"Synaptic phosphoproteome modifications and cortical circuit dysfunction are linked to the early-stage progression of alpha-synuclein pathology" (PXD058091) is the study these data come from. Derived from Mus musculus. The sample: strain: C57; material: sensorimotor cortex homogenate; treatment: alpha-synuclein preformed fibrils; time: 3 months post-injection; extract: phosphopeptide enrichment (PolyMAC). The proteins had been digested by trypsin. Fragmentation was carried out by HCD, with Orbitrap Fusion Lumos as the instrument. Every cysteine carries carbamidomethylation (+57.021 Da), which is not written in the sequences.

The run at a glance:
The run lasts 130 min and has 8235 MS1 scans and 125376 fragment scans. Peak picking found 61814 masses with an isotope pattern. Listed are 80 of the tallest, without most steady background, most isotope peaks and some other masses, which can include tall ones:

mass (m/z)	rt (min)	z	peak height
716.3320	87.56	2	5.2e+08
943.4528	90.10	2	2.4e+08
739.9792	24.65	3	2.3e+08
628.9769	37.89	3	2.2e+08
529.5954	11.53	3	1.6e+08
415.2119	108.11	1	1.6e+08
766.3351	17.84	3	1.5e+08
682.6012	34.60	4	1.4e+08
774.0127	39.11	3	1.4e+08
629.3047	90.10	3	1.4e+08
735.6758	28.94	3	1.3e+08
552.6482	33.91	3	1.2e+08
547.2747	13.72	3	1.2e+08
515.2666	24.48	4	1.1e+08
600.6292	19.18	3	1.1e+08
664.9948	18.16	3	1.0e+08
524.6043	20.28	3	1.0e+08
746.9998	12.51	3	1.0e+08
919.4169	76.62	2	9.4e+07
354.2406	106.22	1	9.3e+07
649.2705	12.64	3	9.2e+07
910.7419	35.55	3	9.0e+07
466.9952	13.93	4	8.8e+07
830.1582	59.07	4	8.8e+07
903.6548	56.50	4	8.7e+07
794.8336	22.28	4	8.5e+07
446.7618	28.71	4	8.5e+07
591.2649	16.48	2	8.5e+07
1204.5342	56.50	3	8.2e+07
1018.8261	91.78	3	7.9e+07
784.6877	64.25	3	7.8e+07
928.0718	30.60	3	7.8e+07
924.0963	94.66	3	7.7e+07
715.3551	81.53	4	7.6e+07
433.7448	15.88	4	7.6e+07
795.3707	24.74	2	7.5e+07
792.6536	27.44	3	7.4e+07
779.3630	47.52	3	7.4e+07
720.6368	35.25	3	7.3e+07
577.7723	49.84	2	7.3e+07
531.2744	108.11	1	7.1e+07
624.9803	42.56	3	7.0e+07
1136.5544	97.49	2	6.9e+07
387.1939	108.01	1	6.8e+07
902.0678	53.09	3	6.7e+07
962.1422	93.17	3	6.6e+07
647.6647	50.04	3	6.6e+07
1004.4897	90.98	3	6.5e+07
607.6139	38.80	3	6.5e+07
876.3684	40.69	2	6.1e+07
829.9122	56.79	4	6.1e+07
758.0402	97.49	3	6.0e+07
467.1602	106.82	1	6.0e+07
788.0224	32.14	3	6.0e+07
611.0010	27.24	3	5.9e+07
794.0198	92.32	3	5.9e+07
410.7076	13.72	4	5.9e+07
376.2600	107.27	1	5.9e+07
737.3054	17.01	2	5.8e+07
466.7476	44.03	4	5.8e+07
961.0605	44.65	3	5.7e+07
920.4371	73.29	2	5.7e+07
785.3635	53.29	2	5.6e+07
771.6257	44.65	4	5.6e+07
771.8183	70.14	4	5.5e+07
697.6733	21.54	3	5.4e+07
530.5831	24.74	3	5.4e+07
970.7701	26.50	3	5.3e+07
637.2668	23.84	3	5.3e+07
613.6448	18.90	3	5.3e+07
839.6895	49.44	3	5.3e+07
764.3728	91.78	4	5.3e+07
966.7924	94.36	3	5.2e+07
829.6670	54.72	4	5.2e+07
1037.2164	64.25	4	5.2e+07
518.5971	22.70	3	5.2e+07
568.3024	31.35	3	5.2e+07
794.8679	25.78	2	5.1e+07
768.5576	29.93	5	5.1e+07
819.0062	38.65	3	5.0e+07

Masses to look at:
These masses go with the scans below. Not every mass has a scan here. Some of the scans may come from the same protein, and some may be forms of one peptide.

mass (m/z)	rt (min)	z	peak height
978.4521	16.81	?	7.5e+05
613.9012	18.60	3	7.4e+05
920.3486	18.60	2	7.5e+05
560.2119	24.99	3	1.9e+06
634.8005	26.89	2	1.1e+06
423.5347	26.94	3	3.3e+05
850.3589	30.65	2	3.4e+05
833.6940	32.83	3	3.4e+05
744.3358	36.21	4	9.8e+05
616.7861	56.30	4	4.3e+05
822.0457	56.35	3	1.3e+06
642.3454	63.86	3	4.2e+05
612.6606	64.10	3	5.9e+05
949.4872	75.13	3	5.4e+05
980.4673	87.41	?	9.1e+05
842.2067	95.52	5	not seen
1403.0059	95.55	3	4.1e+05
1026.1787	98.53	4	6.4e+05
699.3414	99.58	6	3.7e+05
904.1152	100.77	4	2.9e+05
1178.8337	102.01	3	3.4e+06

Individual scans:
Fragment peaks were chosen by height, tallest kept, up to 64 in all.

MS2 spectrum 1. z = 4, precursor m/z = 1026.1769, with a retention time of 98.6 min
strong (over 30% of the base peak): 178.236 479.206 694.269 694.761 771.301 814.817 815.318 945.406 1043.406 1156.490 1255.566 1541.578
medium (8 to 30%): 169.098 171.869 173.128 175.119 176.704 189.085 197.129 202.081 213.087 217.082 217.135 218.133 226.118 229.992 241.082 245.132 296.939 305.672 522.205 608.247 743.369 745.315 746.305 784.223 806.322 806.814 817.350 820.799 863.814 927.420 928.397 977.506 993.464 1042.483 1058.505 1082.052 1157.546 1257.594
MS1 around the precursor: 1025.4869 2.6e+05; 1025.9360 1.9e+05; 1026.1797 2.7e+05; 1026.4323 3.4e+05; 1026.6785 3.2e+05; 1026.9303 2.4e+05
Candidate: TETRSS[Phospho]VSDLVNSLTSEMLMLSPGS[Phospho]EEDEAHEGCSR as its M+1 isotope (prob. 30%); else TETRS[Phospho]SVSDLVNSLTSEMLMLSPGS[Phospho]EEDEAHEGCSR as its M+1 isotope (prob. 25%); else T[Phospho]ETRSSVSDLVNSLTSEMLMLSPGS[Phospho]EEDEAHEGCSR as its M+1 isotope (prob. 15%); else TET[Phospho]RSSVSDLVNSLTSEMLMLSPGS[Phospho]EEDEAHEGCSR as its M+1 isotope (prob. 15%)
The fragments leave the site open.
From: Synaptotagmin-7 (Syt7, Q9R0N7)
Fragment assignments (top candidate): 175.119 y1, 202.081 int. NS, 213.087 b2-H2O, 217.082 int. SE, 217.135 int. ML-CO, 245.132 int. ML, 479.206 y4, 522.205 b9++, 608.247 y5, 694.269 y12-H3PO4++, 743.369 b7-H3PO4, 745.315 y6, 771.301 y14-H3PO4++, 814.817 y15-H3PO4++, 815.318 y15-H3PO4++ isotope, 863.814 y15++, 1043.406 b9, 1058.505 b10-H3PO4, 1156.490 b10, 1255.566 b11, 1541.578 y14-H3PO4

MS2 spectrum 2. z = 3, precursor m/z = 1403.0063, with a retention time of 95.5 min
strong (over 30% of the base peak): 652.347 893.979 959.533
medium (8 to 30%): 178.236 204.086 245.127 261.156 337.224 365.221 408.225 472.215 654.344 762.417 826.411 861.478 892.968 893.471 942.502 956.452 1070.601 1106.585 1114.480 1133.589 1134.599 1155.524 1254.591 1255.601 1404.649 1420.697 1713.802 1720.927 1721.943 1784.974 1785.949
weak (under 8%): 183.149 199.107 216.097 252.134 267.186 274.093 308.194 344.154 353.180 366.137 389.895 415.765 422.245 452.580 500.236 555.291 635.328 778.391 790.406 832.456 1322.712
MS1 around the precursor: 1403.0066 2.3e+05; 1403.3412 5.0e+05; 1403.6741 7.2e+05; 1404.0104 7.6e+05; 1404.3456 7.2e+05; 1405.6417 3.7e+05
Candidate: SQQQKPEEEAVSSSQS[Phospho]PTATEIPGPLGSGLM[Oxidation]PPLPFFNK (prob. 50%); else SQQQKPEEEAVSSS[Phospho]QSPTATEIPGPLGSGLM[Oxidation]PPLPFFNK (prob. 10%); else SQQQKPEEEAVSS[Phospho]SQSPTATEIPGPLGSGLM[Oxidation]PPLPFFNK (prob. 10%); else SQQQKPEEEAVS[Phospho]SSQSPTATEIPGPLGSGLM[Oxidation]PPLPFFNK (prob. 5%)
The fragments leave the site open.
From: Reticulon-1 (Rtn1, Q8K0T0), if the peptide is right
Fragment assignments (top candidate): 199.107 int. PT, 216.097 b2, 245.127 int. PF, 252.134 int. PGP, 261.156 y2, 344.154 b3, 365.221 int. IPGP, 408.225 y3, 472.215 b4, 500.236 int. PTATE, 555.291 y4, 635.328 y5-NH3, 652.347 y5, 826.411 b7, 892.968 y17++, 893.471 y17++ isotope, 893.979 y17++ 2nd isotope, 942.502 y8-NH3, 959.533 y8, 1106.585 y9, 1155.524 b10, 1254.591 b11, 1255.601 b11 isotope

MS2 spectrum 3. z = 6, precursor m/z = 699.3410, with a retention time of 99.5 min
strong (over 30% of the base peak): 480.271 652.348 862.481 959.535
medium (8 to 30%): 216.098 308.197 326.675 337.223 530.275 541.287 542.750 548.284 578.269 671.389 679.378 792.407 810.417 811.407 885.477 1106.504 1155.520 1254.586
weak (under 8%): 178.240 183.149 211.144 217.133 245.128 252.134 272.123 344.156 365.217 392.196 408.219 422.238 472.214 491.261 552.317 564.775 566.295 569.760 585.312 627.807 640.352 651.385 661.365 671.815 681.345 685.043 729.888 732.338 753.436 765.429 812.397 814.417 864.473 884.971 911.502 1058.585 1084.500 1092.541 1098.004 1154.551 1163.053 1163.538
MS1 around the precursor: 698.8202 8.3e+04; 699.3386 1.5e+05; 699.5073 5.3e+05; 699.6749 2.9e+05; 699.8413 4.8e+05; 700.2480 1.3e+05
Candidate: SQQQKPEEEAVSSSQS[Phospho]PTATEIPGPLGSGLMPPLPFFNK (prob. 50%); else SQQQKPEEEAVSS[Phospho]SQSPTATEIPGPLGSGLMPPLPFFNK (prob. 15%); else SQQQKPEEEAVSSS[Phospho]QSPTATEIPGPLGSGLMPPLPFFNK (prob. 15%); else SQQQKPEEEAVS[Phospho]SSQSPTATEIPGPLGSGLMPPLPFFNK (prob. 10%)
The fragments leave the site open.
From: Reticulon-1 (Rtn1, Q8K0T0)
Fragment assignments (top candidate): 183.149 int. IP-CO, 211.144 int. IP, 216.098 b2, 217.133 int. PF-CO, 245.128 int. PF, 252.134 int. PGP, 308.197 int. PPL, 326.675 y5++, 344.156 b3, 365.217 int. IPGP, 392.196 int. PFF, 408.219 y3, 422.238 int. PGPLG, 472.214 b4, 480.271 y8++, 542.750 b9++, 552.317 int. PPLPF, 569.760 b10-NH3++, 578.269 b10++, 627.807 b11++, 652.348 y5, 765.429 y6, 862.481 y7, 884.971 y17++, 885.477 y17++ isotope, 959.535 y8, 1084.500 b9, 1106.504 b21-H3PO4++, 1155.520 b10, 1163.053 b22-H3PO4++, 1254.586 b11

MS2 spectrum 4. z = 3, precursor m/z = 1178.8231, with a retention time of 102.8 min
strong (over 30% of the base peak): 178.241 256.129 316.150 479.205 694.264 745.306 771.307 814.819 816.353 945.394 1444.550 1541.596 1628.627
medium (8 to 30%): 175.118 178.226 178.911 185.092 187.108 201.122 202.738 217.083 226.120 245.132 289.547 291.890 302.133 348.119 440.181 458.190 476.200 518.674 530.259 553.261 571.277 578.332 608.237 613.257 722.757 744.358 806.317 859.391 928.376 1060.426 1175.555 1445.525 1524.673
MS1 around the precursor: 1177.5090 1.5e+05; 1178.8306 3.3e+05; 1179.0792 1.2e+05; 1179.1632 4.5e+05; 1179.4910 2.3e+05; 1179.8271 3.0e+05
Candidate: SSVSDLVNSLTSEMLMLSPGS[Phospho]EEDEAHEGCSR as its M+1 isotope (prob. 90%)
From: Synaptotagmin-7 (Syt7, Q9R0N7)
Fragment assignments: 175.118 y1, 185.092 int. SP, 187.108 int. SV, 201.122 int. SL, 217.083 int. SE, 245.132 int. ML, 256.129 b3-H2O, 316.150 int. SDL, 458.190 b5-H2O, 476.200 b5, 479.205 y4, 571.277 b6-H2O, 608.237 y5, 694.264 y12-H3PO4++, 745.306 y6, 771.307 y14-H3PO4++, 814.819 y15-H3PO4++, 816.353 y7, 928.376 y8-NH3, 945.394 y8, 1060.426 y9, 1444.550 y13-H3PO4, 1541.596 y14-H3PO4, 1628.627 y15-H3PO4

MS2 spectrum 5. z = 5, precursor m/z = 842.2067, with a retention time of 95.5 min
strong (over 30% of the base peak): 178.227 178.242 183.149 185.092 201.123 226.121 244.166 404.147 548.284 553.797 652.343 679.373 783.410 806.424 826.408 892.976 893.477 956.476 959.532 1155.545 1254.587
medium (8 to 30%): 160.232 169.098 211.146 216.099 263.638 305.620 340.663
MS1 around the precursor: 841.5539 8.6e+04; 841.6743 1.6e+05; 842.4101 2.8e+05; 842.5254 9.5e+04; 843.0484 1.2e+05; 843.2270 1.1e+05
Candidate: SQQQKPEEEAVSSSQS[Phospho]PTATEIPGPLGSGLM[Oxidation]PPLPFFNK (prob. 35%); else SQQQKPEEEAVSS[Phospho]SQSPTATEIPGPLGSGLM[Oxidation]PPLPFFNK (prob. 10%); else SQQQKPEEEAVSSS[Phospho]QSPTATEIPGPLGSGLM[Oxidation]PPLPFFNK (prob. 10%)
The fragments leave the site open.
From: Reticulon-1 (Rtn1, Q8K0T0), if the peptide is right
Fragment assignments (top candidate): 216.099 b2, 553.797 y9++, 652.343 y5, 826.408 b7, 892.976 y17++, 893.477 y17++ isotope, 959.532 y8, 1155.545 b10, 1254.587 b11

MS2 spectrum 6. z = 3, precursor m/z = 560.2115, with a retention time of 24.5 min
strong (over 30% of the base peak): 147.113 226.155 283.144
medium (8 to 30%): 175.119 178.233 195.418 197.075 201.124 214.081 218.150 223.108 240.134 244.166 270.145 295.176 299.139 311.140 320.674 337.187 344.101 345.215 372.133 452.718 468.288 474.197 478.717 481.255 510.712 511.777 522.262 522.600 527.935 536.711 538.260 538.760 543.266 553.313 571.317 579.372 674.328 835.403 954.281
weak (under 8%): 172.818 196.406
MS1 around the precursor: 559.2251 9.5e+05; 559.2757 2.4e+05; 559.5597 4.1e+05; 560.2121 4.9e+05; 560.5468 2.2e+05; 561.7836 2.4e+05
Candidate: FYYSS[Phospho]GS[Phospho]SSPTHAK (prob. 20%); else FYYSS[Phospho]GSSS[Phospho]PTHAK (prob. 15%); else FYYSSGS[Phospho]SS[Phospho]PTHAK (prob. 15%); else FYYSSGSS[Phospho]S[Phospho]PTHAK (prob. 15%)
The fragments leave the site open.
From: Claudin-11 (Cldn11, Q60771), if the peptide is right
Fragment assignments (top candidate): 147.113 y1, 201.124 y2-NH3, 218.150 y2, 283.144 a2, 311.140 b2, 320.674 y6++, 474.197 b3, 510.712 y10-H3PO4++, 553.313 y5

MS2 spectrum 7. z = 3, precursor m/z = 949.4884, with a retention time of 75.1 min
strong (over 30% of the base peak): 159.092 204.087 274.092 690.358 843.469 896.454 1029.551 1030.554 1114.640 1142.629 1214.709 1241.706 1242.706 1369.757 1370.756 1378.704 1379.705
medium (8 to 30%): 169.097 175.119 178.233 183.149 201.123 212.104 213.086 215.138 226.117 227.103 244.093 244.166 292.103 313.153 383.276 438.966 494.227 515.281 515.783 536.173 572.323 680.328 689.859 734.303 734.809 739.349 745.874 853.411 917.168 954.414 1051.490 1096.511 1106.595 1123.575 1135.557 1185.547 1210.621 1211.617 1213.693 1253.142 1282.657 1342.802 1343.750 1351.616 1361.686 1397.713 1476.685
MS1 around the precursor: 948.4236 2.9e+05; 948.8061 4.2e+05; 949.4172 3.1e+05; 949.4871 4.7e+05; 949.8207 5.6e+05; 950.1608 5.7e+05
Candidate: LIRPEYAWIVQPASGAVSDRPGAS[Phospho]PK as its M+1 isotope (prob. 75%); else LIRPEYAWIVQPASGAVS[Phospho]DRPGASPK as its M+1 isotope (prob. 15%)
The fragments leave the site open.
From: Nuclear pore complex protein Nup160 (Nup160, Q9Z0W3)
Fragment assignments (top candidate): 159.092 imm W, 226.117 int. PGA, 244.166 y2, 313.153 int. PASG, 383.276 b3, 515.281 b8++, 515.783 b8++ isotope, 689.859 y15-H3PO4++, 690.358 y15-H3PO4++ isotope, 843.469 b7, 896.454 y9-H3PO4, 1029.551 b8, 1030.554 b8 isotope, 1114.640 a9, 1123.575 y12-H3PO4, 1142.629 b9, 1210.621 y13-H3PO4, 1211.617 y13-H3PO4 isotope, 1241.706 b10, 1242.706 b10 isotope, 1369.757 b11, 1370.756 b11 isotope, 1378.704 y15-H3PO4, 1379.705 y15-H3PO4 isotope, 1476.685 y15

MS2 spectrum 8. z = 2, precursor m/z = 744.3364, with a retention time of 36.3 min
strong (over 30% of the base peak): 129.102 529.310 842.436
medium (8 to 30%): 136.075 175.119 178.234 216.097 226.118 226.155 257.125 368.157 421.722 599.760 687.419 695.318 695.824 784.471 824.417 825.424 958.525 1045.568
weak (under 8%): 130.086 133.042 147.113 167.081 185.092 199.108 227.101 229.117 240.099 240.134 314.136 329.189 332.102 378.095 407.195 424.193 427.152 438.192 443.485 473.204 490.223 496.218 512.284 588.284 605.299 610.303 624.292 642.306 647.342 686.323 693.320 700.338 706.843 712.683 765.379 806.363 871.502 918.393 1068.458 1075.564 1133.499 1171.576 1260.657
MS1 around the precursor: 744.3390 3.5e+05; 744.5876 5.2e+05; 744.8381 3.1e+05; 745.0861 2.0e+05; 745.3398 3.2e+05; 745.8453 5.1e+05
Candidate: not identified

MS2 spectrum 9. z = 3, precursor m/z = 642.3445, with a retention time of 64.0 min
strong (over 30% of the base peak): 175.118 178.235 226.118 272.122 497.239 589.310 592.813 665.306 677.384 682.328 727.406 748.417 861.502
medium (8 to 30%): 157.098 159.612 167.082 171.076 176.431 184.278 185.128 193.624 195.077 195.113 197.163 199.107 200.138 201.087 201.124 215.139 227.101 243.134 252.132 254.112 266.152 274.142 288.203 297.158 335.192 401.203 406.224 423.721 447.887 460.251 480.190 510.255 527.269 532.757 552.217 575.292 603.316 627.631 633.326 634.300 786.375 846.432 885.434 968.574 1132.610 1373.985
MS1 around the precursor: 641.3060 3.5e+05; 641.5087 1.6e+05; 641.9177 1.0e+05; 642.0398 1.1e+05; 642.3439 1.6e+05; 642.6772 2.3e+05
Candidate: IRS[Phospho]DLKAEALASAIASTK (prob. 99%)
From: Armadillo repeat-containing protein 1 (Armc1, Q9D7A8)
Fragment assignments: 254.112 int. AEA-H2O, 272.122 int. AEA, 335.192 y3, 406.224 y4, 423.721 b7-H2O++, 497.239 b8++, 532.757 b9++, 552.217 b4, 589.310 b10++, 665.306 b5, 677.384 y7, 748.417 y8, 846.432 b7-H2O, 861.502 y9, 1132.610 y12

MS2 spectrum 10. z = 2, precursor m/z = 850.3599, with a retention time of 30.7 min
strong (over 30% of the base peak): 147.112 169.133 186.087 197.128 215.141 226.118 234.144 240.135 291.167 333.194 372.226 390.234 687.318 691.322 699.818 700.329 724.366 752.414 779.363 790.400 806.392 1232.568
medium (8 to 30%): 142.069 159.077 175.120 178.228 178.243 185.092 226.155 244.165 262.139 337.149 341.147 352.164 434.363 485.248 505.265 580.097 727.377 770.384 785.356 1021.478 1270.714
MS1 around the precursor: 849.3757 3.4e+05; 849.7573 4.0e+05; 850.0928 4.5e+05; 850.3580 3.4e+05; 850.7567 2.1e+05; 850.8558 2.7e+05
Candidate: GQTT[Phospho]PDTEVADDVGSK (prob. 80%); else GQT[Phospho]TPDTEVADDVGSK (prob. 20%)
The fragments leave the site open.
From: Dystrophin-related protein 2 (Drp2, Q05AA6)
Fragment assignments (top candidate): 147.112 y1, 186.087 b2, 234.144 y2, 291.167 y3, 372.226 y4-H2O, 390.234 y4, 505.265 y5, 691.322 y7, 790.400 y8, 1232.568 y12

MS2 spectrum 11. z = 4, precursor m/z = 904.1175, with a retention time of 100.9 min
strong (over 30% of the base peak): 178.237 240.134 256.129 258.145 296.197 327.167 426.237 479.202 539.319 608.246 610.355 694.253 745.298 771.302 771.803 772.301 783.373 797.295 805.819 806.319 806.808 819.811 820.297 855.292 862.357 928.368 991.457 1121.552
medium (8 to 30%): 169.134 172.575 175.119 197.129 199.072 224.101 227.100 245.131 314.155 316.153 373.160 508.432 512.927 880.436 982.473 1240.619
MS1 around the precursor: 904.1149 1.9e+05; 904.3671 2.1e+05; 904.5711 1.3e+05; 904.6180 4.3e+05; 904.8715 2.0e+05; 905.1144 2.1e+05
Candidate: SSVSDLVNSLTSEMLMLS[Phospho]PGS[Phospho]EEDEAHEGCSR (prob. 30%); else SSVSDLVNS[Phospho]LTSEMLMLSPGS[Phospho]EEDEAHEGCSR (prob. 5%); else SSVSDLVNSLTS[Phospho]EMLMLSPGS[Phospho]EEDEAHEGCSR (prob. 5%)
The fragments leave the site open.
From: Synaptotagmin-7 (Syt7, Q9R0N7), if the peptide is right
Fragment assignments (top candidate): 175.119 y1, 256.129 b3-H2O, 316.153 int. SDL, 373.160 y6++, 479.202 y4, 608.246 y5, 694.253 y12-H3PO4++, 745.298 y6, 771.302 y14-H3PO4++, 771.803 y14-H3PO4++ isotope, 772.301 y14-H3PO4++ 2nd isotope, 820.297 y14++, 928.368 y8-NH3

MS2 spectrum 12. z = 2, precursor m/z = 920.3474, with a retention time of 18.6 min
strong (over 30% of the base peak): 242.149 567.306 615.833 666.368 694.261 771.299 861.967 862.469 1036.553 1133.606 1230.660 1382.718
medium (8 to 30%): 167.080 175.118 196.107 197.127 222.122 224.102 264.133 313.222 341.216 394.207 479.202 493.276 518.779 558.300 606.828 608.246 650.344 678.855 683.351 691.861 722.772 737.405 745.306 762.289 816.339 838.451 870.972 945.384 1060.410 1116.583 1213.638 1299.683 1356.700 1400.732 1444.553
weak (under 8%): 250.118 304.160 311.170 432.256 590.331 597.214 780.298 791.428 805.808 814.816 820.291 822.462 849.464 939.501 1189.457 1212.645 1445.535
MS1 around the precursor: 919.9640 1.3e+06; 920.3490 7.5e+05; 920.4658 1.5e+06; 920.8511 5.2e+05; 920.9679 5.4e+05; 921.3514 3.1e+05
Candidate: LSPGS[Phospho]EEDEAHEGCSR (prob. 99%)
From: Synaptotagmin-7 (Syt7, Q9R0N7)
Fragment assignments: 175.118 y1, 479.202 y4, 608.246 y5, 694.261 y12-H3PO4++, 722.772 y13-H3PO4++, 745.306 y6, 771.299 y14-H3PO4++, 814.816 y15-H3PO4++, 816.339 y7, 820.291 y14++, 945.384 y8, 1060.410 y9, 1189.457 y10, 1444.553 y13-H3PO4

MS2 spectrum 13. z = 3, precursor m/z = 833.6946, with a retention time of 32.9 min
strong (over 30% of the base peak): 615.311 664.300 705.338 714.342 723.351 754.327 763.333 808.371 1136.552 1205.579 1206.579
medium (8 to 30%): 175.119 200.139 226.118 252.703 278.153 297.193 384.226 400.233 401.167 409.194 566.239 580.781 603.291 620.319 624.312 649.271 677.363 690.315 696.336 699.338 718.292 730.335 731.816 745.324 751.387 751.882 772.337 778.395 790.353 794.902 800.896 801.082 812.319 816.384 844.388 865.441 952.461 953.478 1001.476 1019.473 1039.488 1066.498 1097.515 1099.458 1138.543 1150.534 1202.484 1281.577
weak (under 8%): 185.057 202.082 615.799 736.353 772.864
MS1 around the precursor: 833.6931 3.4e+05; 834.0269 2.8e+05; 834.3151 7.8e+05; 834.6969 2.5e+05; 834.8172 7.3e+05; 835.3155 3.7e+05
Candidate: SNS[Phospho]TETLSPAKS[Phospho]PSSSTGSIASSR (prob. 35%); else SNST[Phospho]ETLSPAKS[Phospho]PSSSTGSIASSR (prob. 30%); else SNSTET[Phospho]LSPAKS[Phospho]PSSSTGSIASSR (prob. 10%)
The fragments leave the site open.
From: Disintegrin and metalloproteinase domain-containing protein 22 (Adam22, Q9R1V6), if the peptide is right
Fragment assignments (top candidate): 175.119 y1, 185.057 b2-NH3, 202.082 b2, 603.291 y13-H3PO4++, 677.363 y7, 751.387 y16-H3PO4++, 751.882 y16-H3PO4++ isotope, 778.395 y8, 794.902 y17-H3PO4++, 865.441 y9, 952.461 y10, 1039.488 y11, 1136.552 y12, 1205.579 y13-H3PO4, 1206.579 y13-H3PO4 isotope

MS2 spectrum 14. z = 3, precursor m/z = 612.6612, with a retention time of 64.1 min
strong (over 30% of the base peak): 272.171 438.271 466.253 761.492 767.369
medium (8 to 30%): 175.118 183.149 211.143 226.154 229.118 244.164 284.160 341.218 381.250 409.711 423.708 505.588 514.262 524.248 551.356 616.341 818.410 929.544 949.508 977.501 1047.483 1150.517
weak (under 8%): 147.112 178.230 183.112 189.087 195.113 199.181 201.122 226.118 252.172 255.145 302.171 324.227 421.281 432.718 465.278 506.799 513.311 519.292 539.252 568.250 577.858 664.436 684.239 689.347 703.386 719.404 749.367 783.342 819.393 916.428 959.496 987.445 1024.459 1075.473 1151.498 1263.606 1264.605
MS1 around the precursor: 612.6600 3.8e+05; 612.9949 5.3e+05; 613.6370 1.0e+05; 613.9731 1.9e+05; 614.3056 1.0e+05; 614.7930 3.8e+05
Candidate: LDERPSS[Phospho]PIPLLPPPK (prob. 80%); else LDERPS[Phospho]SPIPLLPPPK (prob. 20%)
The fragments leave the site open.
From: Histone-lysine N-methyltransferase SETD1A (Setd1a, E9PYH6)
Fragment assignments (top candidate): 147.112 y1, 183.149 int. PI-CO, 195.113 int. PP, 201.122 a2, 211.143 int. PI, 226.154 y2-H2O, 229.118 b2, 244.164 y2, 324.227 int. IPL, 341.218 y3, 381.250 y7++, 421.281 int. PIPL, 432.718 b8-H3PO4++, 438.271 y4, 514.262 b4, 551.356 y5, 664.436 y6, 761.492 y7, 767.369 b7-H3PO4, 977.501 b9-H3PO4, 1047.483 a9, 1075.473 b9

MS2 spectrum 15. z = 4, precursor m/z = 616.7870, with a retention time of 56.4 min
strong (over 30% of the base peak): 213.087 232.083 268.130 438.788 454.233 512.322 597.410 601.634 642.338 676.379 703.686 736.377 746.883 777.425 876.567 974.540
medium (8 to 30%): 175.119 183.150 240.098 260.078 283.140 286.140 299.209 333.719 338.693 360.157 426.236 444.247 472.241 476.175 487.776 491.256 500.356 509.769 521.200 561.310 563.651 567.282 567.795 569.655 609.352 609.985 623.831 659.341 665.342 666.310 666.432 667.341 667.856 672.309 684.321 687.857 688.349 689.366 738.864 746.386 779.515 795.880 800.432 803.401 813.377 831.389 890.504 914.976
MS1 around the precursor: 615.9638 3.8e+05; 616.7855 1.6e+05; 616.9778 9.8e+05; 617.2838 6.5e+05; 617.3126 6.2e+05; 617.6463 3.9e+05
Candidate: EQDS[Phospho]PPMKPGALDAIREETGSR (prob. 90%)
From: Reticulon-1 (Rtn1, Q8K0T0)
Fragment assignments: 175.119 y1, 240.098 b2-H2O, 491.256 y14+++, 509.769 y9++, 567.282 y10++, 609.985 y17+++, 623.831 y11++, 642.338 y18+++, 659.341 y12++, 687.857 y13++, 736.377 y14++, 800.432 y15++

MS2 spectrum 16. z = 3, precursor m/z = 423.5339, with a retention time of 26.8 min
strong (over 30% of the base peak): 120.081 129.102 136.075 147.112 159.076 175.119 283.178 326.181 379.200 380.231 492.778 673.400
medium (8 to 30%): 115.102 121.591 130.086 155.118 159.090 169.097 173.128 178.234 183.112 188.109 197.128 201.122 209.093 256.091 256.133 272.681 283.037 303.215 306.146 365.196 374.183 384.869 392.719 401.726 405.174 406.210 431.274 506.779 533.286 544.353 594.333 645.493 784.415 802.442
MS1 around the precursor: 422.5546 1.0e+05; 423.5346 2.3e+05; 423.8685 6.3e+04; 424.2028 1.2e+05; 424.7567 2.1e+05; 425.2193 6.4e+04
Candidate: DAS[Phospho]LEELQKR (prob. 99%)
From: Stathmin-3 (Stmn3, O70166)
Fragment assignments: 159.076 a2, 175.119 y1, 256.091 b3-H3PO4, 272.681 y4++, 303.215 y2, 392.719 y6-H2O++, 401.726 y6++, 431.274 y3, 492.778 y8-H3PO4++, 544.353 y4, 673.400 y5, 802.442 y6

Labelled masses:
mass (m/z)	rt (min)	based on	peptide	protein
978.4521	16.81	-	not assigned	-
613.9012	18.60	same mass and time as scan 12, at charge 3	LSPGS[Phospho]EEDEAHEGCSR	Syt7
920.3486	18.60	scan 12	LSPGS[Phospho]EEDEAHEGCSR	Syt7
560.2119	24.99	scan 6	FYYSS[Phospho]GS[Phospho]SSPTHAK (only a guess)	Cldn11, if the peptide is right
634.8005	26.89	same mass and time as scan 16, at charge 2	DAS[Phospho]LEELQKR	Stmn3
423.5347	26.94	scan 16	DAS[Phospho]LEELQKR	Stmn3
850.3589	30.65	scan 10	GQTT[Phospho]PDTEVADDVGSK (site uncertain)	Drp2
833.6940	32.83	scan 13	SNS[Phospho]TETLSPAKS[Phospho]PSSSTGSIASSR (only a guess)	Adam22, if the peptide is right
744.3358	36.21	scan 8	not assigned	-
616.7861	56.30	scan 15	EQDS[Phospho]PPMKPGALDAIREETGSR	Rtn1
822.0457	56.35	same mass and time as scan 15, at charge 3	EQDS[Phospho]PPMKPGALDAIREETGSR	Rtn1
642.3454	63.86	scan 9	IRS[Phospho]DLKAEALASAIASTK	Armc1
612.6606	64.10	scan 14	LDERPSS[Phospho]PIPLLPPPK (site uncertain)	Setd1a
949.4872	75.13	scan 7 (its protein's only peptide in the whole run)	LIRPEYAWIVQPASGAVSDRPGAS[Phospho]PK as its M+1 isotope (site uncertain)	Nup160 (rests on one peptide)
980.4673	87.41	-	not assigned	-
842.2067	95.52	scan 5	SQQQKPEEEAVSSSQS[Phospho]PTATEIPGPLGSGLM[Oxidation]PPLPFFNK (only a guess)	Rtn1, if the peptide is right
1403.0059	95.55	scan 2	SQQQKPEEEAVSSSQS[Phospho]PTATEIPGPLGSGLM[Oxidation]PPLPFFNK (uncertain)	Rtn1, if the peptide is right
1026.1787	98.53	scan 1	TETRSS[Phospho]VSDLVNSLTSEMLMLSPGS[Phospho]EEDEAHEGCSR as its M+1 isotope (site uncertain)	Syt7
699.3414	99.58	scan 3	SQQQKPEEEAVSSSQS[Phospho]PTATEIPGPLGSGLMPPLPFFNK (site uncertain)	Rtn1
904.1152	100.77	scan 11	SSVSDLVNSLTSEMLMLS[Phospho]PGS[Phospho]EEDEAHEGCSR (only a guess)	Syt7, if the peptide is right
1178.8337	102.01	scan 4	SSVSDLVNSLTSEMLMLSPGS[Phospho]EEDEAHEGCSR as its M+1 isotope	Syt7

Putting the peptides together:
- Scans 1, 4 and 12: 3 peptides of Synaptotagmin-7 (Syt7, Q9R0N7). These scans cover residues 98-133 of its 403 residues. Scan 11 may belong here too.
- Scans 3 and 15: 2 peptides of Reticulon-1 (Rtn1, Q8K0T0). These scans cover residues 484-505 and 552-590 of its 780 residues. Scans 2 and 5 may belong here too.